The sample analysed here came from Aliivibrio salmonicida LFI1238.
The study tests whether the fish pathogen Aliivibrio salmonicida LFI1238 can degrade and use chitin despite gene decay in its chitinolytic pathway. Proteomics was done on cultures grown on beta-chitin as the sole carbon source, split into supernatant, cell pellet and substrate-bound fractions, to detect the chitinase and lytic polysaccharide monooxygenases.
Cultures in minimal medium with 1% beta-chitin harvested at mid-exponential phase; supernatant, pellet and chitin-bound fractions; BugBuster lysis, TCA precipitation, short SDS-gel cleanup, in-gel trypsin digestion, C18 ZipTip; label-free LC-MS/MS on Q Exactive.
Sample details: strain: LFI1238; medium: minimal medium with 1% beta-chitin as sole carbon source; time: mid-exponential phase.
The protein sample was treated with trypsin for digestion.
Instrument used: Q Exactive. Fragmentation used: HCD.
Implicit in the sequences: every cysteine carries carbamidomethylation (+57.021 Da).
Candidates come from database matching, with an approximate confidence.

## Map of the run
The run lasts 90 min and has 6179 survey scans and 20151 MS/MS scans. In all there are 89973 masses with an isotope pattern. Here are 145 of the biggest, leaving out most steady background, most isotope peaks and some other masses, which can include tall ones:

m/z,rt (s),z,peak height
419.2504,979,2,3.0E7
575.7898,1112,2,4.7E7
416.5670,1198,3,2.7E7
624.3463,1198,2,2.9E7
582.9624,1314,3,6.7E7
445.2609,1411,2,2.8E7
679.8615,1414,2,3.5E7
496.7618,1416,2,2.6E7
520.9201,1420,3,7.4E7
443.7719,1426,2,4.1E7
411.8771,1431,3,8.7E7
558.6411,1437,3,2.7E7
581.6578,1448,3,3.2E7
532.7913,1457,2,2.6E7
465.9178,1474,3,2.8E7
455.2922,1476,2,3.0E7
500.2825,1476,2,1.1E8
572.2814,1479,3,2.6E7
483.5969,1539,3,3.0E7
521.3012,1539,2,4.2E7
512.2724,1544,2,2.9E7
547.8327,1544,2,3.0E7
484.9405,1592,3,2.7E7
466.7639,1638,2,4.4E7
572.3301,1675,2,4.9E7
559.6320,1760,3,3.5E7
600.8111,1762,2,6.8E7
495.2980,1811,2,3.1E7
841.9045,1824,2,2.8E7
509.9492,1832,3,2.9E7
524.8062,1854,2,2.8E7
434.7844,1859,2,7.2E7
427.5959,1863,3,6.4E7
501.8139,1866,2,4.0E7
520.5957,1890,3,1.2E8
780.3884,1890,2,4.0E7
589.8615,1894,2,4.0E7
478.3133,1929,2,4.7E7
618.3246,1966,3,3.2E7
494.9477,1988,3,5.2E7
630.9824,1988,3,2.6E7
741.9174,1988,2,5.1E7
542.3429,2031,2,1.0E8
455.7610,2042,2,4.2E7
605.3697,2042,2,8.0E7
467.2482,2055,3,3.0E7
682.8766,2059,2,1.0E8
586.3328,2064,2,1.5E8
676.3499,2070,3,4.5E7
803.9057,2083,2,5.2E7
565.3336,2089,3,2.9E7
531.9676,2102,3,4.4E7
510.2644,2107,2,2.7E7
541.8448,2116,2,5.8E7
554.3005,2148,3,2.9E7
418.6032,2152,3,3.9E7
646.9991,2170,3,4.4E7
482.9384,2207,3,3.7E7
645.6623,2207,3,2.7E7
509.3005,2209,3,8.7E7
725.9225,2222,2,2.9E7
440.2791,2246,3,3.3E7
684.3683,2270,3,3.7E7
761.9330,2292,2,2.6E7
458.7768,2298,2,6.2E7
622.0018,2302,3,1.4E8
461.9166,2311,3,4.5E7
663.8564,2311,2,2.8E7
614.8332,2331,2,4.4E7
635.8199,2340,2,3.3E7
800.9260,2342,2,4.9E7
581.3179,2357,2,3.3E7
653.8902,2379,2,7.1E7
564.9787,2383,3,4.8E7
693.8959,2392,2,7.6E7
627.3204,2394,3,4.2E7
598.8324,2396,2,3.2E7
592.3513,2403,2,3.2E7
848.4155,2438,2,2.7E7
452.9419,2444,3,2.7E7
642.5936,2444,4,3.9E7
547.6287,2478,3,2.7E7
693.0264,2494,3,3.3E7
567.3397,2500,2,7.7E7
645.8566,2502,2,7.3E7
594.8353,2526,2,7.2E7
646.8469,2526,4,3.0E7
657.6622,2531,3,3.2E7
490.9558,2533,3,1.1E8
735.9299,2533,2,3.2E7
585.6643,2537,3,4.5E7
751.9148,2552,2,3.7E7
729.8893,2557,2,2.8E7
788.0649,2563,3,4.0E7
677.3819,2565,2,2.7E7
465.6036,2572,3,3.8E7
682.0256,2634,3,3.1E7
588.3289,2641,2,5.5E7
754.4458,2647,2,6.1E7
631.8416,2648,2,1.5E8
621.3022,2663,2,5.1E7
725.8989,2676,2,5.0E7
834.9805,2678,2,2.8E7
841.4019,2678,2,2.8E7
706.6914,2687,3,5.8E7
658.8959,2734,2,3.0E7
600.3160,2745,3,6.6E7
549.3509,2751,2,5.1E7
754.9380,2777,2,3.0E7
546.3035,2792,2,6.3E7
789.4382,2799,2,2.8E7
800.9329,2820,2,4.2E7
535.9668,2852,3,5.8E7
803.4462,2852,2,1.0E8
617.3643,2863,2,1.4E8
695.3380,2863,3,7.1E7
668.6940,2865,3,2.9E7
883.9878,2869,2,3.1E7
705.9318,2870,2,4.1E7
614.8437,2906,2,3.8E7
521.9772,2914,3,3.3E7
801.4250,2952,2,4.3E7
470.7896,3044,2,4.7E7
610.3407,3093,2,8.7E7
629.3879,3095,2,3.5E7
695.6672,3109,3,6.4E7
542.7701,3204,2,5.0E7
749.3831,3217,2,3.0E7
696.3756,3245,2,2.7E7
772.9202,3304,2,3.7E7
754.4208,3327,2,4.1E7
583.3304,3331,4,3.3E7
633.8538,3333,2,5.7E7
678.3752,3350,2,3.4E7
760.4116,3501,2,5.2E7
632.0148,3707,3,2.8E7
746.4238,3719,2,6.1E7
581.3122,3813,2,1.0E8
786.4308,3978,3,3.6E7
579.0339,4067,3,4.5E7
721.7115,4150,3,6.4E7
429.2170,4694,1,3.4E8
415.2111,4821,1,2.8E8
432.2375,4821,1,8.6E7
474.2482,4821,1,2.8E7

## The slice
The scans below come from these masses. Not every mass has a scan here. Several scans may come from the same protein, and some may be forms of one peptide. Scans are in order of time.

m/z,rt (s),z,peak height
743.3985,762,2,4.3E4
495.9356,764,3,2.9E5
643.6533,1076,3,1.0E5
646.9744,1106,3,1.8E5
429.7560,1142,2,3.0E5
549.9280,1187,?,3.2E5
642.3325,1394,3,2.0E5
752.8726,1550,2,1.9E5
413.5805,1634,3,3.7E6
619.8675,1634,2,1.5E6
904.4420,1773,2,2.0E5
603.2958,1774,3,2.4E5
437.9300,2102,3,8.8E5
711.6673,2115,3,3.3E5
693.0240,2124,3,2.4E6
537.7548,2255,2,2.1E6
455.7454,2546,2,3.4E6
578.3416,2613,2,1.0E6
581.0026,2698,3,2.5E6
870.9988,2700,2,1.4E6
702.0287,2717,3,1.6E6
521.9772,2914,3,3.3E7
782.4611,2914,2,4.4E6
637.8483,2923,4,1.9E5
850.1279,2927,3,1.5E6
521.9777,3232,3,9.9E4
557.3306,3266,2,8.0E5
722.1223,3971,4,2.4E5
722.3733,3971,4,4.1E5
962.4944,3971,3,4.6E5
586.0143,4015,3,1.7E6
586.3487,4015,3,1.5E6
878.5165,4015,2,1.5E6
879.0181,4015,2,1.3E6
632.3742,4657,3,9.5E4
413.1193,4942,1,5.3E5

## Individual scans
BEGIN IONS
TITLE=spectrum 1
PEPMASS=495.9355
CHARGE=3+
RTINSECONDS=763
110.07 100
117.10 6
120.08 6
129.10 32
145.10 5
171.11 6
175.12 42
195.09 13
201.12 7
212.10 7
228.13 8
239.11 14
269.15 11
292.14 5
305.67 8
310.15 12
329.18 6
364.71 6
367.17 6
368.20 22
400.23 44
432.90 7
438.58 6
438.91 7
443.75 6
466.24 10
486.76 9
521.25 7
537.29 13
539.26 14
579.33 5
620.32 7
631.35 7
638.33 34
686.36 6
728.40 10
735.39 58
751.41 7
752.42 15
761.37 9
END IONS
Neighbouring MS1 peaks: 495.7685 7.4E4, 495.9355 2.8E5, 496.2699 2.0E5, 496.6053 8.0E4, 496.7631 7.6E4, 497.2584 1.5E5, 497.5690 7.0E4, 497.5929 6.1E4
Peptide: TAHGTAVIPTHPQR - 99%
Source protein: Iron-siderophore ABC transporter, periplasmic binding protein (VSAL_I0138, B6EP96)
Peak identities: [(110.07, "immonium H"), (145.10, "a2+"), (171.11, "internal AV"), (175.12, "y1+"), (195.09, "internal HG"), (239.11, "internal TH"), (269.15, "y4++"), (292.14, "b3-H2O+"), (310.15, "b3+"), (329.18, "internal GTAV"), (367.17, "b4+"), (368.20, "y6++"), (400.23, "y3+"), (438.58, "y12+++"), (438.91, "y12+++ isotope"), (521.25, "b6-H2O+"), (537.29, "y4+"), (539.26, "b6+"), (620.32, "b7-H2O+"), (638.33, "b7+"), (735.39, "y6+"), (751.41, "b8+")]

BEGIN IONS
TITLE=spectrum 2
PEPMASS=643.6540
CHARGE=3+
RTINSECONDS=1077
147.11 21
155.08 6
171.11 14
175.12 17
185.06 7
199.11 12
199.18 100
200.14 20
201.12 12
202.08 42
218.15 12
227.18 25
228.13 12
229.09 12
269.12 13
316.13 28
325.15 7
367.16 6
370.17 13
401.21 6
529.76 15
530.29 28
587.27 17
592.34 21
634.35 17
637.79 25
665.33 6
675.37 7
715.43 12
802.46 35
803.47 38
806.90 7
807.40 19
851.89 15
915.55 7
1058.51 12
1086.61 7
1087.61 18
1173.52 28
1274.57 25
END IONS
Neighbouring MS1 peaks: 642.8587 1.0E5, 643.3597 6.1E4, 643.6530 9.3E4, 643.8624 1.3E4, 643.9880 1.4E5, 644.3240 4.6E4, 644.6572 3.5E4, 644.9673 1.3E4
Peptide: ILSNNITN[Deamidated]GGHYNPNTAK - 90%
Source protein: Exported protein (VSAL_II0383, B6ER07)
Peak identities: [(147.11, "y1+"), (199.18, "a2+"), (200.14, "y2-H2O+"), (201.12, "y2-NH3+"), (202.08, "internal SN"), (218.15, "y2+"), (227.18, "b2+"), (228.13, "internal NI"), (229.09, "internal NN"), (316.13, "internal SNN"), (529.76, "y10++"), (530.29, "y5+"), (587.27, "y11++"), (637.79, "y12++"), (807.40, "y7+"), (851.89, "y16++"), (1058.51, "y10+"), (1173.52, "y11+"), (1274.57, "y12+")]

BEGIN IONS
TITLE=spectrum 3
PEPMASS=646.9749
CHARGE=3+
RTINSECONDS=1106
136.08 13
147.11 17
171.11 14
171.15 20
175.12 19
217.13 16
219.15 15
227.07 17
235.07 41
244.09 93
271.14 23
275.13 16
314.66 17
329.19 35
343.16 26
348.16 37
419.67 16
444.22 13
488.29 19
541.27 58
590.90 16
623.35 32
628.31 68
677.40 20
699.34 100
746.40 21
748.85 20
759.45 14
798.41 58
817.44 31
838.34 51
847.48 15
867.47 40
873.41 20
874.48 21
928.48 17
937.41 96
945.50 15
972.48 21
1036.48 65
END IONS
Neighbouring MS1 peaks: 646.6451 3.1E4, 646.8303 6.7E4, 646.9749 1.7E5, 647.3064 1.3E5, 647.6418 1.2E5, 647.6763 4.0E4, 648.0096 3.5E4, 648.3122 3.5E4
Peptide: DQVVSEQDYDTAVANRK via the M+1 peak - 80%; DQVVSEQ[Deamidated]DYDTAVANRK - 5%
Source protein: Multidrug resistance protein (VSAL_I1351, B6EKF2)
Peak identities for the first candidate: [(136.08, "immonium Y"), (147.11, "y1+"), (227.07, "b2-NH3+"), (244.09, "b2+"), (343.16, "b3+"), (488.29, "y4+"), (748.85, "y13++"), (759.45, "y7+"), (874.48, "y8+")]

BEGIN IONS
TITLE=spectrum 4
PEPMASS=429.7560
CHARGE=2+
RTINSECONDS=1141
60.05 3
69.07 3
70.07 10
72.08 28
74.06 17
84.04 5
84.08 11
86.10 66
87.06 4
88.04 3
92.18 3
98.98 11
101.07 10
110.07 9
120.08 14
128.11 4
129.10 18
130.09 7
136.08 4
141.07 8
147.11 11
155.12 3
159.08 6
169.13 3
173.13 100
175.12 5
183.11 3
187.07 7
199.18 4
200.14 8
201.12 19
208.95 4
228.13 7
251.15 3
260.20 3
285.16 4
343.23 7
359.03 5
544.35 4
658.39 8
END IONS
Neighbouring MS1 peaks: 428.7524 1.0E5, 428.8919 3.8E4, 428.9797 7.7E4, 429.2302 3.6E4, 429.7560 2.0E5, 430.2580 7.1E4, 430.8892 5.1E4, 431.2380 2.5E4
Peptide: TVNIGNLK - 99%
Source protein: Exported protein (VSAL_II0383, B6ER07)
Peak identities: [(72.08, "immonium V"), (74.06, "a1+"), (84.08, "immonium K-NH3"), (86.10, "immonium L/I"), (87.06, "immonium N"), (129.10, "y1-H2O+"), (130.09, "y1-NH3+"), (147.11, "y1+"), (173.13, "a2+"), (183.11, "b2-H2O+"), (200.14, "internal NI-CO"), (201.12, "b2+"), (228.13, "internal NI"), (260.20, "y2+"), (285.16, "internal NIG"), (544.35, "y5+"), (658.39, "y6+")]

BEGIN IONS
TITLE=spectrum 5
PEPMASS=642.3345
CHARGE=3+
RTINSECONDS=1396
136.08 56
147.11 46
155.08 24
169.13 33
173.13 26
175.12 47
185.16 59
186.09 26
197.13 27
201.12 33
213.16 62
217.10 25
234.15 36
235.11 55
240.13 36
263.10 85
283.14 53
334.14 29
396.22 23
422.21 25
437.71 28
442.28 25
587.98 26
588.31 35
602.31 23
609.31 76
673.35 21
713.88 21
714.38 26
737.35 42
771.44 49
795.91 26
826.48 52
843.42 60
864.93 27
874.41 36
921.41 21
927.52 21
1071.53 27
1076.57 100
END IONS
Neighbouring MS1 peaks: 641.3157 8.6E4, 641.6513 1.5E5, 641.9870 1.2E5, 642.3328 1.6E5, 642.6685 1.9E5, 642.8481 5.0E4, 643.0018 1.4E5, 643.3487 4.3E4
Peptide: VPGQLNTLEVHAGEM[Oxidation]VSK - 90%
Source protein: Multidrug resistance protein (VSAL_I1351, B6EKF2)
Peak identities: [(147.11, "y1+"), (169.13, "a2+"), (197.13, "b2+"), (234.15, "y2+"), (437.71, "y8++"), (602.31, "y6-CH4SO+"), (609.31, "y17+++"), (673.35, "y7-CH4SO+"), (737.35, "y7+"), (864.93, "y16++"), (874.41, "y8+")]

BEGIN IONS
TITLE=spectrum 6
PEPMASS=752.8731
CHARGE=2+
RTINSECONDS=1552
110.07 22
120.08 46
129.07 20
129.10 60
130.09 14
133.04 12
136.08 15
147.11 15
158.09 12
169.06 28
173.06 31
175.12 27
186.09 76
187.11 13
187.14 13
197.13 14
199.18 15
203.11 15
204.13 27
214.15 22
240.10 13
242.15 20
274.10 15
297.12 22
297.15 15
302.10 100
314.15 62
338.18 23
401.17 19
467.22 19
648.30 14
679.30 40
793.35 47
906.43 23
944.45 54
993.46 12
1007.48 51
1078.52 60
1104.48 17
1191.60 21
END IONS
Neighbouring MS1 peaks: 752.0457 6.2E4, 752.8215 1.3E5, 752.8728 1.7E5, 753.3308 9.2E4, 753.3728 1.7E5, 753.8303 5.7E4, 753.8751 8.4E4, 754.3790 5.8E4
Peptide: GQQLATINPDEYR - 99%
Source protein: Multidrug resistance protein (VSAL_I1351, B6EKF2)
Peak identities: [(136.08, "immonium Y"), (158.09, "a2+"), (169.06, "b2-NH3+"), (175.12, "y1+"), (186.09, "b2+"), (214.15, "internal QL-CO"), (242.15, "internal QL"), (297.12, "b3-NH3+"), (314.15, "b3+"), (338.18, "y2+"), (467.22, "y3+"), (679.30, "y5+"), (793.35, "y6+"), (906.43, "y7+"), (1007.48, "y8+"), (1078.52, "y9+"), (1191.60, "y10+")]

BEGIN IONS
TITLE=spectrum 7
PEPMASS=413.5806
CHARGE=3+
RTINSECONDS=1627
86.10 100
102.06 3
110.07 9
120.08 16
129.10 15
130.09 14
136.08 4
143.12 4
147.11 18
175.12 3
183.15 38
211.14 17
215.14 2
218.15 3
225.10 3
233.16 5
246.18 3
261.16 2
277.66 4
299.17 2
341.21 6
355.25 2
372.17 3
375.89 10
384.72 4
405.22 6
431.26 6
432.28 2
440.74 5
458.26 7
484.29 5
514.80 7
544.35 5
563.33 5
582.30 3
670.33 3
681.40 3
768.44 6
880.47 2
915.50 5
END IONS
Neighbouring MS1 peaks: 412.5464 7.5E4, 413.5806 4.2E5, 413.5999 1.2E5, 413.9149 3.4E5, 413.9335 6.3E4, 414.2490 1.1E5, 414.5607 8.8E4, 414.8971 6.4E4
Peptide: IPLFSHINAVK - 99%
Source protein: Iron-siderophore ABC transporter, periplasmic binding protein (VSAL_I0138, B6EP96)
Peak identities: [(86.10, "immonium L/I"), (110.07, "immonium H"), (120.08, "immonium F"), (129.10, "y1-H2O+"), (130.09, "y1-NH3+"), (147.11, "y1+"), (183.15, "a2+"), (211.14, "b2+"), (225.10, "internal SH"), (233.16, "internal LF-CO"), (246.18, "y2+"), (261.16, "internal LF"), (299.17, "internal INA"), (341.21, "y6++"), (372.17, "internal FSH"), (375.89, "y10+++"), (384.72, "y7++"), (431.26, "y4+"), (458.26, "y8++"), (514.80, "y9++"), (544.35, "y5+"), (563.33, "y10++"), (582.30, "internal PLFSH"), (681.40, "y6+"), (768.44, "y7+"), (915.50, "y8+")]

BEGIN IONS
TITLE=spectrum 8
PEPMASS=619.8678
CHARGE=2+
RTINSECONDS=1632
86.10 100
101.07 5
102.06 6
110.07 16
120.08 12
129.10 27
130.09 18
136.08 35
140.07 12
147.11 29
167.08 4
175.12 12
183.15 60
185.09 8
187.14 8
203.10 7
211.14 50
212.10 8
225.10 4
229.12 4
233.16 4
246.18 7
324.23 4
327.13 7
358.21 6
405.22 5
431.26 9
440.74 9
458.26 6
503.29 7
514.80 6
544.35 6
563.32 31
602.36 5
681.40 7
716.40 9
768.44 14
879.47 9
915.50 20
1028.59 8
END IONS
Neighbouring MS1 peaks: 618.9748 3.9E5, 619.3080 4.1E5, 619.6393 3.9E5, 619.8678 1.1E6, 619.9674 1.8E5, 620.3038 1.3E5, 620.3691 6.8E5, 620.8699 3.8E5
The same neutral mass as scan 7, in a different charge state and at about the same time. Recurring here: scan 7's y4+, y5+, y6+, y7+, y8+, y8++, y9++ and y10++.
Peptide: IPLFSHINAVK - 99%
Source protein: Iron-siderophore ABC transporter, periplasmic binding protein (VSAL_I0138, B6EP96)
Peak identities: [(86.10, "immonium L/I"), (110.07, "immonium H"), (120.08, "immonium F"), (129.10, "y1-H2O+"), (130.09, "y1-NH3+"), (147.11, "y1+"), (183.15, "a2+"), (211.14, "b2+"), (225.10, "internal SH"), (246.18, "y2+"), (324.23, "b3+"), (358.21, "internal PLF"), (431.26, "y4+"), (458.26, "y8++"), (514.80, "y9++"), (544.35, "y5+"), (563.32, "y10++"), (681.40, "y6+"), (768.44, "y7+"), (915.50, "y8+"), (1028.59, "y9+")]
Apparently also in the isolation window: CSVESTGGSIYNVNTIR, charge 3, m/z 619.63; its peaks: y1+ 175.12, y4+ 503.29, y5+ 602.36, y6+ 716.40, y7+ 879.47

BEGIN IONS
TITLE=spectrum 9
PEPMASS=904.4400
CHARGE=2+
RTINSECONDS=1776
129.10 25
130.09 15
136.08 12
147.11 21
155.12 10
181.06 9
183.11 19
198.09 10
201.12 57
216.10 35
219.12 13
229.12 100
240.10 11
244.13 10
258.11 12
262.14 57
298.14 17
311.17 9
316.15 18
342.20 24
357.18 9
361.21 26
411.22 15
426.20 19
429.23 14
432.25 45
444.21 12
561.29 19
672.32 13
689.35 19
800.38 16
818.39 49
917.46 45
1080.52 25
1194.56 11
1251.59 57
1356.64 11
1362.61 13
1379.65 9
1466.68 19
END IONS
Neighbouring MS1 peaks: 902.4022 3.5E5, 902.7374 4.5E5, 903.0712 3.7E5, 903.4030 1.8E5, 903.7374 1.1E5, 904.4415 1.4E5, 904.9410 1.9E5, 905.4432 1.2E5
Peptide: IDISQGNYVEQEAVDK - 99%
Source protein: Outer membrane protein assembly factor BamE (bamE, B6EKA6)
Peak identities: [(129.10, "y1-H2O+"), (130.09, "y1-NH3+"), (136.08, "immonium Y"), (147.11, "y1+"), (198.09, "internal SQ-H2O"), (201.12, "a2+"), (216.10, "internal SQ"), (229.12, "b2+"), (240.10, "internal EQ-H2O"), (244.13, "y2-H2O+"), (258.11, "internal EQ"), (262.14, "y2+"), (298.14, "internal DIS-H2O"), (316.15, "internal DIS"), (342.20, "b3+"), (357.18, "internal VEQ"), (361.21, "y3+"), (411.22, "b4-H2O+"), (429.23, "b4+"), (432.25, "y4+"), (444.21, "internal DISQ"), (561.29, "y5+"), (672.32, "y6-NH3+"), (689.35, "y6+"), (800.38, "y7-H2O+"), (818.39, "y7+"), (917.46, "y8+"), (1080.52, "y9+"), (1194.56, "y10+"), (1251.59, "y11+"), (1362.61, "y12-NH3+"), (1379.65, "y12+"), (1466.68, "y13+")]

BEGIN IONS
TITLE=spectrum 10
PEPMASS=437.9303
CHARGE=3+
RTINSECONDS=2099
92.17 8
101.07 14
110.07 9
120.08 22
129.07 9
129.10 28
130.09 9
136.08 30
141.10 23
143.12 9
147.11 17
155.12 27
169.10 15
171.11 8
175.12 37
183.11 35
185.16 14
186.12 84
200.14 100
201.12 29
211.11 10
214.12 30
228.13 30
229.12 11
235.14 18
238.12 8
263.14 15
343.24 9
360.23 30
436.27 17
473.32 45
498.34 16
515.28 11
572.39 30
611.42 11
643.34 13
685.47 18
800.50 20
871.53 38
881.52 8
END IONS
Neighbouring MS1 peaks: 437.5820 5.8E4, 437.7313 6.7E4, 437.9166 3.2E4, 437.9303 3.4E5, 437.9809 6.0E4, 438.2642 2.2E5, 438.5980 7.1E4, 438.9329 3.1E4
Peptide: NLNVADIVLGKR - 99%
Source protein: Exported protein (VSAL_II0383, B6ER07)
Peak identities: [(143.12, "internal VA-CO"), (171.11, "internal VA"), (175.12, "y1+"), (186.12, "internal GK"), (200.14, "a2+"), (201.12, "internal DI-CO"), (211.11, "b2-NH3+"), (214.12, "internal NV"), (228.13, "b2+"), (229.12, "internal DI"), (343.24, "y6++"), (360.23, "y3+"), (436.27, "y8++"), (473.32, "y4+"), (572.39, "y5+"), (685.47, "y6+"), (800.50, "y7+"), (871.53, "y8+")]

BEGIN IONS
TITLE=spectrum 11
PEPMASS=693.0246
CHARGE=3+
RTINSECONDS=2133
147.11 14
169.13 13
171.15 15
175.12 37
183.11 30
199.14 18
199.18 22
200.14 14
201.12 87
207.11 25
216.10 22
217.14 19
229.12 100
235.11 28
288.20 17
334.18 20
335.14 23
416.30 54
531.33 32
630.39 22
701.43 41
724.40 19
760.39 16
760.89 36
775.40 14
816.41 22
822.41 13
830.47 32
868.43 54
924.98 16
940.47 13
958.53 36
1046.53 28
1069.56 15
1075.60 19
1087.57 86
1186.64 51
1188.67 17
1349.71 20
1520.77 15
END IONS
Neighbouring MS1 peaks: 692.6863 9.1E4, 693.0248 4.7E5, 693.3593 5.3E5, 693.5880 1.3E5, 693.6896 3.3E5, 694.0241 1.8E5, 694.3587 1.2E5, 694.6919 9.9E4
Relative to scan 9, the neutral mass is about 269.19 Da heavier. The peaks in common include that scan's b2+. Shifted by that mass: scan 9's y1+ to 416.30 (y3+ here), y2+ to 531.33 (y4+ here), y3+ to 630.39 (y5+ here), y4+ to 701.43 (y6+ here), y5+ to 830.47 (y7+ here).
Peptide: IDISQGNYVEQEAVDKLR - 99%
Source protein: Outer membrane protein assembly factor BamE (bamE, B6EKA6)
Peak identities: [(175.12, "y1+"), (200.14, "y3-NH3++"), (201.12, "a2+"), (216.10, "internal SQ"), (229.12, "b2+"), (288.20, "y2+"), (335.14, "internal GNY"), (416.30, "y3+"), (531.33, "y4+"), (630.39, "y5+"), (701.43, "y6+"), (760.89, "y13++"), (816.41, "y14-NH3++"), (830.47, "y7+"), (868.43, "y15++"), (924.98, "y16++"), (958.53, "y8+"), (1069.56, "y9-H2O+"), (1087.57, "y9+"), (1186.64, "y10+"), (1349.71, "y11+"), (1520.77, "y13+")]

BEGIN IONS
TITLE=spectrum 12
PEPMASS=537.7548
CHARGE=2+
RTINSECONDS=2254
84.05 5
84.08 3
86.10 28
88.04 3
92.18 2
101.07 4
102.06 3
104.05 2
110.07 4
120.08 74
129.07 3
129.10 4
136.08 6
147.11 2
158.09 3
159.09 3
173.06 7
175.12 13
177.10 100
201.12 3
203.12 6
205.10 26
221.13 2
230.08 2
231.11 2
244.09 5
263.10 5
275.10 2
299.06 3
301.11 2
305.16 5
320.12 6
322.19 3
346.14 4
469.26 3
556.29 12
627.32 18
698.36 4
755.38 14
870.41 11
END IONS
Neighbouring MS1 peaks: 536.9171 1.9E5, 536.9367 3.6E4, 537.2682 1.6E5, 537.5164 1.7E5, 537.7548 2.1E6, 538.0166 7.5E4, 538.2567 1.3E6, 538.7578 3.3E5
Peptide: GFDGAASFFR - 99%
Source protein: Ferritin (ftnA, B6EGR6)
Peak identities: [(88.04, "immonium D"), (101.07, "internal GA-CO"), (120.08, "immonium F"), (129.07, "internal GA"), (158.09, "y1-NH3+"), (173.06, "internal DG"), (175.12, "y1+"), (177.10, "a2+"), (205.10, "b2+"), (244.09, "internal DGA"), (263.10, "internal FD"), (305.16, "y2-NH3+"), (320.12, "b3+"), (322.19, "y2+"), (469.26, "y3+"), (556.29, "y4+"), (627.32, "y5+"), (698.36, "y6+"), (755.38, "y7+"), (870.41, "y8+")]

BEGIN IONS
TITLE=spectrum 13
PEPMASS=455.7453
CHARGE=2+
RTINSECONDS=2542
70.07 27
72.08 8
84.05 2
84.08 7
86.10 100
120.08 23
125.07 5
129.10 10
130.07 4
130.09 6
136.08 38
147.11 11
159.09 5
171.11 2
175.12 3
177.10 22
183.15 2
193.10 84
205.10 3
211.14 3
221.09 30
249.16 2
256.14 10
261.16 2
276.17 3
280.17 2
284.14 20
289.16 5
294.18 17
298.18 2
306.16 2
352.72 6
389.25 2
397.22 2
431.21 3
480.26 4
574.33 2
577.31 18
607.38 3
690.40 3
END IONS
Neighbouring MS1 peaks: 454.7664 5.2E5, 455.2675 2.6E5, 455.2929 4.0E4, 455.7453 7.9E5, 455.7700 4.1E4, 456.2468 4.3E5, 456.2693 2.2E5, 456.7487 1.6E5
Peptide: GYLPWFK - 99%
Source protein: Iron-siderophore ABC transporter, periplasmic binding protein (VSAL_I0138, B6EP96)
Peak identities: [(70.07, "immonium P"), (84.08, "immonium K-NH3"), (86.10, "immonium L/I"), (120.08, "immonium F"), (129.10, "y1-H2O+"), (130.09, "y1-NH3+"), (136.08, "immonium Y"), (147.11, "y1+"), (159.09, "immonium W"), (183.15, "internal LP-CO"), (193.10, "a2+"), (211.14, "internal LP"), (221.09, "b2+"), (256.14, "internal PW-CO"), (276.17, "y2-H2O+"), (284.14, "internal PW"), (289.16, "y4++"), (294.18, "y2+"), (397.22, "internal LPW"), (431.21, "internal PWF"), (480.26, "y3+"), (577.31, "y4+"), (690.40, "y5+")]

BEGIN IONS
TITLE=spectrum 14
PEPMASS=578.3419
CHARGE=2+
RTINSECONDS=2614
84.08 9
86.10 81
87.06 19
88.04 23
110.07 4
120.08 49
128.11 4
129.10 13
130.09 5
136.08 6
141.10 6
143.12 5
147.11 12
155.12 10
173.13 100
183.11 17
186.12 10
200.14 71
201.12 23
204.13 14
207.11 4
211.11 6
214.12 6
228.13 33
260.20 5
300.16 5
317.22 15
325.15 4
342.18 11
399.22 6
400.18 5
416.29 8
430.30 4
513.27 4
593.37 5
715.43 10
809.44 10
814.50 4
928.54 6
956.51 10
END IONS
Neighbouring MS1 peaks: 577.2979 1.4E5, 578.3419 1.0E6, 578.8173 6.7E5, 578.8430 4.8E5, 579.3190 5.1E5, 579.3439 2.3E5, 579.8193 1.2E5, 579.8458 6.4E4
Relative to scan 10, the neutral mass is about 156.10 Da lighter. Shared peaks include that scan's b2+. Moved by the same mass: scan 10's y3+ to 204.13 (y2+ here), y4+ to 317.22 (y3+ here), y5+ to 416.29 (y4+ here), y8+ to 715.43 (y7+ here).
Peptide: NLNVADIVLGK - 99%
Source protein: Exported protein (VSAL_II0383, B6ER07)
Peak identities: [(84.08, "immonium K-NH3"), (86.10, "immonium L/I"), (87.06, "a1+"), (88.04, "immonium D"), (129.10, "y1-H2O+"), (130.09, "y1-NH3+"), (147.11, "y1+"), (186.12, "y2-H2O+"), (200.14, "a2+"), (204.13, "y2+"), (211.11, "b2-NH3+"), (214.12, "internal NV"), (228.13, "b2+"), (300.16, "internal ADI"), (317.22, "y3+"), (325.15, "b3-NH3+"), (342.18, "b3+"), (399.22, "internal VADI"), (400.18, "internal NVAD"), (416.29, "y4+"), (715.43, "y7+"), (814.50, "y8+"), (928.54, "y9+")]
Apparently also in the isolation window: SIFSEYGLLK, charge 2, m/z 578.82; its peaks: b2+ 201.12, y2+ 260.20, y4+ 430.30, y5+ 593.37, y7+ 809.44, y8+ 956.51

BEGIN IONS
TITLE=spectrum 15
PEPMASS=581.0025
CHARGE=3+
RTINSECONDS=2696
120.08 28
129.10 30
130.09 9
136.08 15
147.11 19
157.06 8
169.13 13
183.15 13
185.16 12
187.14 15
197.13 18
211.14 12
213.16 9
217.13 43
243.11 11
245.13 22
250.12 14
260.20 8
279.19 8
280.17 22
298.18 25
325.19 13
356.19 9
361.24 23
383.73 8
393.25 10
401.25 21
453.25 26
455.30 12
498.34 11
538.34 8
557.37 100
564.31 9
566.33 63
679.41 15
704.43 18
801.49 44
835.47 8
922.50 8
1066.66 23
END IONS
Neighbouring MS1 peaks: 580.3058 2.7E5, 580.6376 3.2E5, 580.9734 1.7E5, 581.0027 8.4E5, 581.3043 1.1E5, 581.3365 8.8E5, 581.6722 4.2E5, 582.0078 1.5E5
Peptide: IPLNQISSSPFPVTIK - 99%
Source protein: Iron-siderophore ABC transporter, periplasmic binding protein (VSAL_I0138, B6EP96)
Peak identities: [(120.08, "immonium F"), (129.10, "y1-H2O+"), (130.09, "y1-NH3+"), (147.11, "y1+"), (169.13, "internal PV-CO"), (183.15, "a2+"), (197.13, "internal PV"), (211.14, "b2+"), (217.13, "internal PF-CO"), (243.11, "internal NQ"), (245.13, "internal PF"), (260.20, "y2+"), (279.19, "y5++"), (280.17, "internal PVT-H2O"), (298.18, "internal PVT"), (325.19, "internal PLN"), (356.19, "internal LNQ"), (361.24, "y3+"), (401.25, "y7++"), (453.25, "internal PLNQ"), (538.34, "a5+"), (557.37, "y5+"), (566.33, "b5+"), (679.41, "b6+"), (704.43, "y6+"), (801.49, "y7+"), (835.47, "b8-H2O+"), (922.50, "b9-H2O+")]

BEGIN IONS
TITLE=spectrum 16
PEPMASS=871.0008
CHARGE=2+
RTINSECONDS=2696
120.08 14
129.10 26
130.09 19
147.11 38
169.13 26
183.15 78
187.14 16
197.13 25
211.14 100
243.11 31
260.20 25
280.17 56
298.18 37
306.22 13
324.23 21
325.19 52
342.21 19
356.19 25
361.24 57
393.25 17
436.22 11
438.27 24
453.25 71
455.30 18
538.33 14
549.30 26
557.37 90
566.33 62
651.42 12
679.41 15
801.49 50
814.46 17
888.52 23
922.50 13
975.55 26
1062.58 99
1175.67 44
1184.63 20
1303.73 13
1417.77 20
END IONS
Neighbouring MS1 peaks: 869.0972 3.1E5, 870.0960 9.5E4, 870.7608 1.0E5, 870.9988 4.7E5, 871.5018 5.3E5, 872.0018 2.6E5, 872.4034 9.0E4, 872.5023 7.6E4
Same neutral mass as scan 15, at another charge and at about the same time. Shared peaks include that scan's b2+, b5+, b6+, y1+, y2+, y3+, y5+ and y7+.
Peptide: IPLNQISSSPFPVTIK - 99%
Source protein: Iron-siderophore ABC transporter, periplasmic binding protein (VSAL_I0138, B6EP96)
Peak identities: [(120.08, "immonium F"), (129.10, "y1-H2O+"), (130.09, "y1-NH3+"), (147.11, "y1+"), (169.13, "internal PV-CO"), (183.15, "a2+"), (197.13, "internal PV"), (211.14, "b2+"), (243.11, "internal NQ"), (260.20, "y2+"), (280.17, "internal PVT-H2O"), (298.18, "internal PVT"), (306.22, "b3-H2O+"), (324.23, "b3+"), (325.19, "internal PLN"), (356.19, "internal LNQ"), (361.24, "y3+"), (438.27, "b4+"), (453.25, "internal PLNQ"), (538.33, "a5+"), (549.30, "b5-NH3+"), (557.37, "y5+"), (566.33, "b5+"), (651.42, "a6+"), (679.41, "b6+"), (801.49, "y7+"), (814.46, "y15++"), (888.52, "y8+"), (922.50, "b9-H2O+"), (975.55, "y9+"), (1062.58, "y10+"), (1175.67, "y11+"), (1184.63, "b11+"), (1303.73, "y12+"), (1417.77, "y13+")]

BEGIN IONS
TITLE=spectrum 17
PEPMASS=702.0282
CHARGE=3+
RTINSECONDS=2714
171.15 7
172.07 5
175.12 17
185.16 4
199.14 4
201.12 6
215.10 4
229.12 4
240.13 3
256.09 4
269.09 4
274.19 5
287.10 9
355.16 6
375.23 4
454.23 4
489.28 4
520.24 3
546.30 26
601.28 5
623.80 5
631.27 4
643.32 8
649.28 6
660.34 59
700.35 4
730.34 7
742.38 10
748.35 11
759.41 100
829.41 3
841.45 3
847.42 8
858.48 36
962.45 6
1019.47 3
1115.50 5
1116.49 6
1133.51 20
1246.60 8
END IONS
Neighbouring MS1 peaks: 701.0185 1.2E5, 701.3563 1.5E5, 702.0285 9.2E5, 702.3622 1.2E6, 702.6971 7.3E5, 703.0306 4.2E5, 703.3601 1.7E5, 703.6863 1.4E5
Peptide: no peptide assigned

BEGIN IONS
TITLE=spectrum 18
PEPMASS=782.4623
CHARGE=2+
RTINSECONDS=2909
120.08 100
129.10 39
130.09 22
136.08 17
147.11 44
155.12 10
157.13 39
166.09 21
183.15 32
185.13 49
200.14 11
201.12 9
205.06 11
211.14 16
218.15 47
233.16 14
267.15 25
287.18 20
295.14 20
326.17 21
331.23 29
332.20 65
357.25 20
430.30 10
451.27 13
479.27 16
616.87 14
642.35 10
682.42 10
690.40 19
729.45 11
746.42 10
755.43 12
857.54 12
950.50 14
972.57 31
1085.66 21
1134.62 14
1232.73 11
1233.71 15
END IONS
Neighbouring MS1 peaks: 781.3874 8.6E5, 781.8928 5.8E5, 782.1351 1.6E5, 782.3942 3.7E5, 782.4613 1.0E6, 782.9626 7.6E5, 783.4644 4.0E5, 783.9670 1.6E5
Peptide: ALFFIDKDLAVLAK - 99%
Source protein: Ferritin (ftnA, B6EGR6)
Peak identities: [(120.08, "immonium F"), (129.10, "y1-H2O+"), (130.09, "y1-NH3+"), (147.11, "y1+"), (157.13, "a2+"), (185.13, "b2+"), (200.14, "y2-H2O+"), (201.12, "y2-NH3+"), (218.15, "y2+"), (267.15, "internal FF-CO"), (295.14, "internal FF"), (331.23, "y3+"), (332.20, "b3+"), (430.30, "y4+"), (451.27, "a4+"), (479.27, "b4+"), (616.87, "y11++"), (690.40, "y12++"), (729.45, "y7+"), (857.54, "y8+"), (950.50, "b8+"), (972.57, "y9+"), (1085.66, "y10+"), (1134.62, "b10+"), (1232.73, "y11+")]

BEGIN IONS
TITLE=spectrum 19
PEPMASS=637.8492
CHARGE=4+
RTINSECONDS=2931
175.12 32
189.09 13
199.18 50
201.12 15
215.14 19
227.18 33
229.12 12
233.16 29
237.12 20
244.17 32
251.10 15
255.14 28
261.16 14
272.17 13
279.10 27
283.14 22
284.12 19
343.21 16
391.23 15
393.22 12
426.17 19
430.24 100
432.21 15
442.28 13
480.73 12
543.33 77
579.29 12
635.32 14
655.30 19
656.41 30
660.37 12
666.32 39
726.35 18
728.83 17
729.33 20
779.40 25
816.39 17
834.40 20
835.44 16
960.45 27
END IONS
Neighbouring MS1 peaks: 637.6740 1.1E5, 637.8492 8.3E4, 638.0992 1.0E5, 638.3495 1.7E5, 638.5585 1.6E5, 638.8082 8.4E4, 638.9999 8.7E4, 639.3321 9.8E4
Peptide: LLTYGPTIEEHEPEGLLLLSAPR - 90%
Source protein: Phosphoribosylformylglycinamidine synthase (purL, B6EH08)
Peak identities: [(175.12, "y1+"), (199.18, "a2+"), (227.18, "b2+"), (255.14, "y2-NH3+"), (272.17, "y2+"), (284.12, "internal PEG"), (343.21, "y3+"), (430.24, "y4+"), (543.33, "y5+"), (656.41, "y6+")]

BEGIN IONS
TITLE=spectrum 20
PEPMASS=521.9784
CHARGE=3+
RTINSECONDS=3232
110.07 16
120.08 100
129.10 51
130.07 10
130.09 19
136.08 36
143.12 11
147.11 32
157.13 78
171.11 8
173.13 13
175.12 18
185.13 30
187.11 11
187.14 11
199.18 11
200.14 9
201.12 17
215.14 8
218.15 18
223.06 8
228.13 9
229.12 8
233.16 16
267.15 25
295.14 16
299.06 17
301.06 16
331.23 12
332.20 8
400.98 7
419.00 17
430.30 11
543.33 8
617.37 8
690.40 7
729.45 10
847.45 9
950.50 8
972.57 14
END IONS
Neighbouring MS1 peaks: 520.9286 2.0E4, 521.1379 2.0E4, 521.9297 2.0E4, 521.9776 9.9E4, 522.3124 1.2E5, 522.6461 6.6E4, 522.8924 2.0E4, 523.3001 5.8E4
The same neutral mass as scan 18, at another charge, but 5 min later. Recurring here: that scan's b8+, y1+, y2+, y3+, y4+, y7+, y9+ and y12++.
Peptide: ALFFIDKDLAVLAK - 99%
Source protein: Ferritin (ftnA, B6EGR6)
Peak identities: [(120.08, "immonium F"), (129.10, "y1-H2O+"), (130.09, "y1-NH3+"), (143.12, "internal AV-CO"), (147.11, "y1+"), (157.13, "a2+"), (171.11, "internal AV"), (185.13, "b2+"), (200.14, "y2-H2O+"), (201.12, "y2-NH3+"), (218.15, "y2+"), (229.12, "internal ID"), (267.15, "internal FF-CO"), (295.14, "internal FF"), (331.23, "y3+"), (332.20, "b3+"), (430.30, "y4+"), (543.33, "y10++"), (690.40, "y12++"), (729.45, "y7+"), (950.50, "b8+"), (972.57, "y9+")]

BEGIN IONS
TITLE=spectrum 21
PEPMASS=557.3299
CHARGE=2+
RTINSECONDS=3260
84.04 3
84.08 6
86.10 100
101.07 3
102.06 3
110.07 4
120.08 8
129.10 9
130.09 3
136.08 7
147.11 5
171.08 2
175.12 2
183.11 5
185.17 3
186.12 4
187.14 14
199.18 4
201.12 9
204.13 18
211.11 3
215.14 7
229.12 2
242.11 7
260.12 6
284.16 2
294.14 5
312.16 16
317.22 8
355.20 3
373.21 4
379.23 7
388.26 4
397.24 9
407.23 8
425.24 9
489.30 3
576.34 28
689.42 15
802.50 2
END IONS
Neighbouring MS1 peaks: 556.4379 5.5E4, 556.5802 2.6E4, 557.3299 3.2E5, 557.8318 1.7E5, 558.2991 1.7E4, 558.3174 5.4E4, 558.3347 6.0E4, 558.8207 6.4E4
Peptide: [Gln->pyro-Glu]-QVTLISTALGK - 99%
Source protein: Iron-siderophore ABC transporter, periplasmic binding protein (VSAL_I0138, B6EP96)
Peak identities: [(84.04, "a1+"), (84.08, "immonium K-NH3"), (86.10, "immonium L/I"), (101.07, "immonium Q"), (129.10, "y1-H2O+"), (130.09, "y1-NH3+"), (147.11, "y1+"), (183.11, "a2+"), (186.12, "y2-H2O+"), (187.14, "internal TL-CO"), (201.12, "internal VT"), (204.13, "y2+"), (211.11, "b2+"), (215.14, "internal TL"), (242.11, "internal STA-H2O"), (260.12, "internal STA"), (284.16, "a3+"), (294.14, "b3-H2O+"), (312.16, "b3+"), (317.22, "y3+"), (373.21, "internal ISTA"), (388.26, "y4+"), (397.24, "a4+"), (407.23, "b4-H2O+"), (425.24, "b4+"), (489.30, "y5+"), (576.34, "y6+"), (689.42, "y7+"), (802.50, "y8+")]

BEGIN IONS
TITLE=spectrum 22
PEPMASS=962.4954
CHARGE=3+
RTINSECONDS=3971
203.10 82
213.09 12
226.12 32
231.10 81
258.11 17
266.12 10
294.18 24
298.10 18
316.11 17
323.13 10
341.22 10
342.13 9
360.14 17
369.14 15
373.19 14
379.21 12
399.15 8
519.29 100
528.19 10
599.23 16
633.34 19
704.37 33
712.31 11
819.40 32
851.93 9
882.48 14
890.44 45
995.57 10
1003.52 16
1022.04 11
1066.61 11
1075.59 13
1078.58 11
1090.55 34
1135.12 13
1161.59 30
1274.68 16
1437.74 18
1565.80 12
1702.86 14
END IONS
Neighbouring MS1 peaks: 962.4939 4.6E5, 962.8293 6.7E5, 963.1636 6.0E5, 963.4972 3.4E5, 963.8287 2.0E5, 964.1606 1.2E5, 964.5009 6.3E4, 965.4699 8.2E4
Peptide: TEEGEALLVQLHQYLASLADANPQFK - 99%
Source protein: Iron-siderophore ABC transporter, periplasmic binding protein (VSAL_I0138, B6EP96)
Peak identities: [(203.10, "a2+"), (213.09, "b2-H2O+"), (226.12, "internal PQ"), (231.10, "b2+"), (258.11, "internal GEA"), (266.12, "internal HQ"), (294.18, "y2+"), (298.10, "internal EEG-H2O"), (316.11, "internal EEG"), (341.22, "internal LVQ"), (342.13, "b3-H2O+"), (360.14, "b3+"), (373.19, "internal PQF"), (379.21, "internal QLH"), (399.15, "b4-H2O+"), (519.29, "y4+"), (528.19, "b5-H2O+"), (599.23, "b6-H2O+"), (633.34, "y5+"), (704.37, "y6+"), (712.31, "b7-H2O+"), (819.40, "y7+"), (851.93, "y15++"), (890.44, "y8+"), (1003.52, "y9+"), (1022.04, "y18++"), (1078.58, "y19++"), (1090.55, "y10+"), (1135.12, "y20++"), (1161.59, "y11+"), (1274.68, "y12+"), (1437.74, "y13+"), (1565.80, "y14+"), (1702.86, "y15+")]

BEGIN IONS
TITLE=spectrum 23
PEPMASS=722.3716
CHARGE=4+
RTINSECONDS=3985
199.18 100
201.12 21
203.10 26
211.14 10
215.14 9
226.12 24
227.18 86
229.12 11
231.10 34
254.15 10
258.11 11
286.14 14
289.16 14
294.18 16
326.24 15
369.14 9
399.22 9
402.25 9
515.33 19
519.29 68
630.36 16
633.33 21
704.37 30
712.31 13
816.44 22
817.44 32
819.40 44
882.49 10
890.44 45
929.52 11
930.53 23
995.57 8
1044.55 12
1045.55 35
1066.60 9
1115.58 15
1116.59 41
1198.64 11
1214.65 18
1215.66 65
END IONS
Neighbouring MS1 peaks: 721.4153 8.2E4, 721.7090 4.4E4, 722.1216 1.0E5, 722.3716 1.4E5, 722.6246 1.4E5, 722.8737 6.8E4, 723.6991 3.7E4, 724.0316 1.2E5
Peptide: TEEGEALLVQLHQYLASLADANPQFK via the M+1 peak - 70%; TEEGEALLVQ[Deamidated]LHQYLASLADANPQFK - 10%; TEEGEALLVQLHQ[Deamidated]YLASLADANPQFK - 10%
Source protein: Iron-siderophore ABC transporter, periplasmic binding protein (VSAL_I0138, B6EP96)
Peak identities for the first candidate: [(203.10, "a2+"), (231.10, "b2+"), (258.11, "internal GEA"), (294.18, "y2+"), (326.24, "internal LLV"), (519.29, "y4+"), (633.33, "y5+"), (704.37, "y6+"), (712.31, "b7-H2O+"), (819.40, "y7+"), (890.44, "y8+")]

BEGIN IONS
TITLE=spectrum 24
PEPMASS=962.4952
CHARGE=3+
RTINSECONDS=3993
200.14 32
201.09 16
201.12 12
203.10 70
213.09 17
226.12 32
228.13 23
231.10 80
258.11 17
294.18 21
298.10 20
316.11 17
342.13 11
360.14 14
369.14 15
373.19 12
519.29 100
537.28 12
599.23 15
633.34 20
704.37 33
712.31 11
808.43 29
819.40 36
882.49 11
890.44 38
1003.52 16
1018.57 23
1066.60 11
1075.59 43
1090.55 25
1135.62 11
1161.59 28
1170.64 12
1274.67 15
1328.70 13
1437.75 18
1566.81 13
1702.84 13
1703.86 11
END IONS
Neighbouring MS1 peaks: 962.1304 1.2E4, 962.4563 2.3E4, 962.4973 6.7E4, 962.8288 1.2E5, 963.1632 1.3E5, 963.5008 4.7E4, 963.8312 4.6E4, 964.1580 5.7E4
The same precursor as scan 22 and at about the same time. Shared peaks include scan 22's y6+, y7+, y8+, y9+, y10+, y11+, y12+ and y13+.
Peptide: TEEGEALLVQLHQYLASLADANPQFK - 99%
Source protein: Iron-siderophore ABC transporter, periplasmic binding protein (VSAL_I0138, B6EP96)
Peak identities: [(200.14, "internal VQ-CO"), (201.09, "internal EA"), (201.12, "internal SL"), (203.10, "a2+"), (213.09, "b2-H2O+"), (226.12, "internal PQ"), (228.13, "internal VQ"), (231.10, "b2+"), (258.11, "internal GEA"), (294.18, "y2+"), (298.10, "internal EEG-H2O"), (316.11, "internal EEG"), (342.13, "b3-H2O+"), (360.14, "b3+"), (373.19, "internal PQF"), (519.29, "y4+"), (599.23, "b6-H2O+"), (633.34, "y5+"), (704.37, "y6+"), (712.31, "b7-H2O+"), (819.40, "y7+"), (890.44, "y8+"), (1003.52, "y9+"), (1090.55, "y10+"), (1161.59, "y11+"), (1170.64, "y21++"), (1274.67, "y12+"), (1437.75, "y13+")]

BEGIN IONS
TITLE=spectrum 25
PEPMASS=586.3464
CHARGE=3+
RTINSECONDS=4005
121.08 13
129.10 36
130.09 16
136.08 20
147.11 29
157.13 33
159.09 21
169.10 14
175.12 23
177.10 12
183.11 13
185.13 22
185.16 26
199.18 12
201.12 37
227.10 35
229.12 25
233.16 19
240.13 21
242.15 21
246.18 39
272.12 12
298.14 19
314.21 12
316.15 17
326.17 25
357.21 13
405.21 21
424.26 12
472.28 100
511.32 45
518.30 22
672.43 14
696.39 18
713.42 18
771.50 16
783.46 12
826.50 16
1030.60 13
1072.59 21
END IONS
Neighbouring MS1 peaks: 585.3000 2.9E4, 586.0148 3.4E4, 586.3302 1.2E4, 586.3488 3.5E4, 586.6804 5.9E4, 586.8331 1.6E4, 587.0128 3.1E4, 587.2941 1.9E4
Peptide: IDSLLALGFIQLPEVK via the M+1 peak - 99%
Source protein: Iron-siderophore ABC transporter, periplasmic binding protein (VSAL_I0138, B6EP96)
Peak identities: [(129.10, "y1-H2O+"), (130.09, "y1-NH3+"), (147.11, "y1+"), (157.13, "internal LA-CO"), (185.13, "internal LA"), (201.12, "a2+"), (227.10, "internal PE"), (229.12, "b2+"), (242.15, "internal IQ"), (246.18, "y2+"), (298.14, "b3-H2O+"), (314.21, "internal SLL"), (316.15, "b3+"), (326.17, "internal PEV"), (357.21, "y6++"), (472.28, "y4+"), (696.39, "y6-NH3+"), (713.42, "y6+"), (783.46, "b8+"), (826.50, "y7+"), (1030.60, "y9+")]

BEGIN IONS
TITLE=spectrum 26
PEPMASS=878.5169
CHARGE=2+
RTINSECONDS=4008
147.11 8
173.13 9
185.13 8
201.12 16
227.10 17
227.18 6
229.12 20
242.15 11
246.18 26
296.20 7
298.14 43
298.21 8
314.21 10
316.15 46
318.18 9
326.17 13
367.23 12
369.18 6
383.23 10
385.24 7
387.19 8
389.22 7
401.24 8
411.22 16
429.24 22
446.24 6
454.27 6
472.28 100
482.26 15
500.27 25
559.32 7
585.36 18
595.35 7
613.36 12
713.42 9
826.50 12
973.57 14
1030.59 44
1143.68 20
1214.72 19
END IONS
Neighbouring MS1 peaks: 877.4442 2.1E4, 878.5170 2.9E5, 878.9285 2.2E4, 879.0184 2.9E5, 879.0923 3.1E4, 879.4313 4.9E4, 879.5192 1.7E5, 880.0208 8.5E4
Peptide: IDSLLALGFIQLPEVK - 99%
Source protein: Iron-siderophore ABC transporter, periplasmic binding protein (VSAL_I0138, B6EP96)
Peak identities: [(147.11, "y1+"), (185.13, "internal LA"), (201.12, "a2+"), (227.10, "internal PE"), (227.18, "internal LL"), (229.12, "b2+"), (242.15, "internal IQ"), (246.18, "y2+"), (296.20, "internal SLL-H2O"), (298.14, "b3-H2O+"), (298.21, "internal LLA"), (314.21, "internal SLL"), (316.15, "b3+"), (318.18, "internal LGF"), (326.17, "internal PEV"), (385.24, "internal SLLA"), (389.22, "internal FIQ"), (401.24, "a4+"), (411.22, "b4-H2O+"), (429.24, "b4+"), (446.24, "internal GFIQ"), (454.27, "y4-H2O+"), (472.28, "y4+"), (585.36, "y5+"), (595.35, "b6-H2O+"), (613.36, "b6+"), (713.42, "y6+"), (826.50, "y7+"), (973.57, "y8+"), (1030.59, "y9+"), (1143.68, "y10+"), (1214.72, "y11+")]

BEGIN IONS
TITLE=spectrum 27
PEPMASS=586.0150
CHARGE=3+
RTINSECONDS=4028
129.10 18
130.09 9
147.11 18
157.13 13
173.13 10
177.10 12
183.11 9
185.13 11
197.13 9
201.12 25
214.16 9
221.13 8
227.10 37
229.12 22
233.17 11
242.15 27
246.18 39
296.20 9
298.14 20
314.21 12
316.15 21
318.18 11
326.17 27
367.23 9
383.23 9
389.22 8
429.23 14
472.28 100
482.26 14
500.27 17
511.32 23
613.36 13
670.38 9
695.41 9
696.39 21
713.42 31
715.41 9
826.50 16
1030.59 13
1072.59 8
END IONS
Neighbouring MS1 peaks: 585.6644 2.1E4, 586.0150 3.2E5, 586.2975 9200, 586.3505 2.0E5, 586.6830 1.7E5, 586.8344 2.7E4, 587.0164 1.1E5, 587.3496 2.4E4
The same neutral mass as scan 26, in a different charge state and at about the same time. The peaks in common include scan 26's b4+, b6+, y1+, y2+, y4+, y6+, y7+ and y9+.
Peptide: IDSLLALGFIQLPEVK - 98%
Source protein: Iron-siderophore ABC transporter, periplasmic binding protein (VSAL_I0138, B6EP96)
Peak identities: [(129.10, "y1-H2O+"), (130.09, "y1-NH3+"), (147.11, "y1+"), (157.13, "internal LA-CO"), (185.13, "internal LA"), (201.12, "a2+"), (214.16, "internal IQ-CO"), (227.10, "internal PE"), (229.12, "b2+"), (242.15, "internal IQ"), (246.18, "y2+"), (296.20, "internal SLL-H2O"), (298.14, "b3-H2O+"), (314.21, "internal SLL"), (316.15, "b3+"), (318.18, "internal LGF"), (326.17, "internal PEV"), (389.22, "internal FIQ"), (429.23, "b4+"), (472.28, "y4+"), (613.36, "b6+"), (695.41, "y6-H2O+"), (696.39, "y6-NH3+"), (713.42, "y6+"), (826.50, "y7+"), (1030.59, "y9+")]

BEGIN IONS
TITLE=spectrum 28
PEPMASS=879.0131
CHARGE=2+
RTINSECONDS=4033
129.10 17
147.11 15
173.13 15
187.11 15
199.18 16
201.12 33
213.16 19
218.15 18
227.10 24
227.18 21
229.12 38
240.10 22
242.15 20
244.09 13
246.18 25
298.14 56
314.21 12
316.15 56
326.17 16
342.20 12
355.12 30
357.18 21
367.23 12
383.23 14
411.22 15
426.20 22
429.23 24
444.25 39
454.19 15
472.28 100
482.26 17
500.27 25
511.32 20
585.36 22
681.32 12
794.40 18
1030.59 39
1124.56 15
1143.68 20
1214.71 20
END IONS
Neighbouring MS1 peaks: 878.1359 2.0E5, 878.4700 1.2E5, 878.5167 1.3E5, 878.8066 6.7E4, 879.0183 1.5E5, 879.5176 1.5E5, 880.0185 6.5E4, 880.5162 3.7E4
Peptide: IDSLLALGFIQLPEVK via the M+1 peak - 90%
Source protein: Iron-siderophore ABC transporter, periplasmic binding protein (VSAL_I0138, B6EP96)
Peak identities: [(129.10, "y1-H2O+"), (147.11, "y1+"), (199.18, "internal LL-CO"), (201.12, "a2+"), (227.10, "internal PE"), (227.18, "internal LL"), (229.12, "b2+"), (242.15, "internal IQ"), (246.18, "y2+"), (298.14, "b3-H2O+"), (314.21, "internal SLL"), (316.15, "b3+"), (326.17, "internal PEV"), (411.22, "b4-H2O+"), (429.23, "b4+"), (472.28, "y4+"), (585.36, "y5+"), (1030.59, "y9+"), (1143.68, "y10+"), (1214.71, "y11+")]

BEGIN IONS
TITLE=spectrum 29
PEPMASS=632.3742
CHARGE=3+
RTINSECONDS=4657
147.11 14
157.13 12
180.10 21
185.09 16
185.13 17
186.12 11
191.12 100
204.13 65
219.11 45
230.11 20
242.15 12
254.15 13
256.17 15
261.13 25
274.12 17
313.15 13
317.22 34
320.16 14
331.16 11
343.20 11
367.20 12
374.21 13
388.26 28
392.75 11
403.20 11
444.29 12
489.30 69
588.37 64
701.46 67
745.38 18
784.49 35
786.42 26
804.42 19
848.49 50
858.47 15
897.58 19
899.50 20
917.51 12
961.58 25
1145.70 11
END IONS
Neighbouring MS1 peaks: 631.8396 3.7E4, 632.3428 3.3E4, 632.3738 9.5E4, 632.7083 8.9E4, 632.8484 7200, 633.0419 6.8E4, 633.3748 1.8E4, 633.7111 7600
Peptide: unassigned

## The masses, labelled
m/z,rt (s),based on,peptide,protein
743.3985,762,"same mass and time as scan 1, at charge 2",TAHGTAVIPTHPQR,"Iron-siderophore ABC transporter, periplasmic binding protein (B6EP96)"
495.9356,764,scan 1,TAHGTAVIPTHPQR,"Iron-siderophore ABC transporter, periplasmic binding protein (B6EP96)"
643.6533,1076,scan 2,ILSNNITN[Deamidated]GGHYNPNTAK,Exported protein (B6ER07)
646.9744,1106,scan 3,DQVVSEQDYDTAVANRK via the M+1 peak (uncertain),Multidrug resistance protein (B6EKF2)
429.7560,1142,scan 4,TVNIGNLK,Exported protein (B6ER07)
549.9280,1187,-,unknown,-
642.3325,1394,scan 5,VPGQLNTLEVHAGEM[Oxidation]VSK,Multidrug resistance protein (B6EKF2)
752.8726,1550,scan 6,GQQLATINPDEYR,Multidrug resistance protein (B6EKF2)
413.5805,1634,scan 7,IPLFSHINAVK,"Iron-siderophore ABC transporter, periplasmic binding protein (B6EP96)"
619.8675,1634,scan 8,IPLFSHINAVK,"Iron-siderophore ABC transporter, periplasmic binding protein (B6EP96)"
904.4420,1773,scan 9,IDISQGNYVEQEAVDK,bamE
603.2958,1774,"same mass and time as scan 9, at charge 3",IDISQGNYVEQEAVDK,bamE
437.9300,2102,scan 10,NLNVADIVLGKR,Exported protein (B6ER07)
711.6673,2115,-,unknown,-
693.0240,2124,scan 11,IDISQGNYVEQEAVDKLR,bamE
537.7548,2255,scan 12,GFDGAASFFR,ftnA
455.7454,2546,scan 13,GYLPWFK,"Iron-siderophore ABC transporter, periplasmic binding protein (B6EP96)"
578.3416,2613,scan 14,NLNVADIVLGK,Exported protein (B6ER07)
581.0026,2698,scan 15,IPLNQISSSPFPVTIK,"Iron-siderophore ABC transporter, periplasmic binding protein (B6EP96)"
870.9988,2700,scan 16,IPLNQISSSPFPVTIK,"Iron-siderophore ABC transporter, periplasmic binding protein (B6EP96)"
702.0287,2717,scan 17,unknown,-
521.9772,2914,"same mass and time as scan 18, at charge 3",ALFFIDKDLAVLAK,ftnA
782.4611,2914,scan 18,ALFFIDKDLAVLAK,ftnA
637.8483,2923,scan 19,LLTYGPTIEEHEPEGLLLLSAPR,purL
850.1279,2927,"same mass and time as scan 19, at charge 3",LLTYGPTIEEHEPEGLLLLSAPR,purL
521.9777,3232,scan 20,ALFFIDKDLAVLAK,ftnA
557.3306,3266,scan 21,[Gln->pyro-Glu]-QVTLISTALGK,"Iron-siderophore ABC transporter, periplasmic binding protein (B6EP96)"
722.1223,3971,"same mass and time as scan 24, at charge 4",TEEGEALLVQLHQYLASLADANPQFK,"Iron-siderophore ABC transporter, periplasmic binding protein (B6EP96)"
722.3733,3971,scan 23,TEEGEALLVQLHQYLASLADANPQFK via the M+1 peak (uncertain),"Iron-siderophore ABC transporter, periplasmic binding protein (B6EP96)"
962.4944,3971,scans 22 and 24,TEEGEALLVQLHQYLASLADANPQFK,"Iron-siderophore ABC transporter, periplasmic binding protein (B6EP96)"
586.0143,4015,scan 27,IDSLLALGFIQLPEVK,"Iron-siderophore ABC transporter, periplasmic binding protein (B6EP96)"
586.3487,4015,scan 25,IDSLLALGFIQLPEVK via the M+1 peak,"Iron-siderophore ABC transporter, periplasmic binding protein (B6EP96)"
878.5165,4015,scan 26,IDSLLALGFIQLPEVK,"Iron-siderophore ABC transporter, periplasmic binding protein (B6EP96)"
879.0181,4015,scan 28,IDSLLALGFIQLPEVK via the M+1 peak,"Iron-siderophore ABC transporter, periplasmic binding protein (B6EP96)"
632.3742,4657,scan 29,unknown,-
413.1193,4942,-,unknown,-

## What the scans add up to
- Scans 1, 7, 8, 13, 15, 16, 21, 22, 23, 24, 25, 26, 27 and 28: 7 peptides of Iron-siderophore ABC transporter, periplasmic binding protein (VSAL_I0138, B6EP96). These scans cover residues 8-37, 70-76, 145-181, 207-222 and 265-275 of its 316 residues.
- Scans 2, 4, 10 and 14: 4 peptides of Exported protein (VSAL_II0383, B6ER07). These scans cover residues 120-139 and 250-267 of its 286 residues.
- Scans 3, 5 and 6: 3 peptides of Multidrug resistance protein (VSAL_I1351, B6EKF2). These scans cover residues 79-109 and 135-151 of its 357 residues.
- Scans 9 and 11: 2 peptides of Outer membrane protein assembly factor BamE (bamE, B6EKA6). These scans cover residues 30-47 of its 118 residues.
- Scans 12, 18 and 20: 2 peptides of Ferritin (ftnA, B6EGR6). These scans cover residues 35-44 and 150-163 of its 175 residues.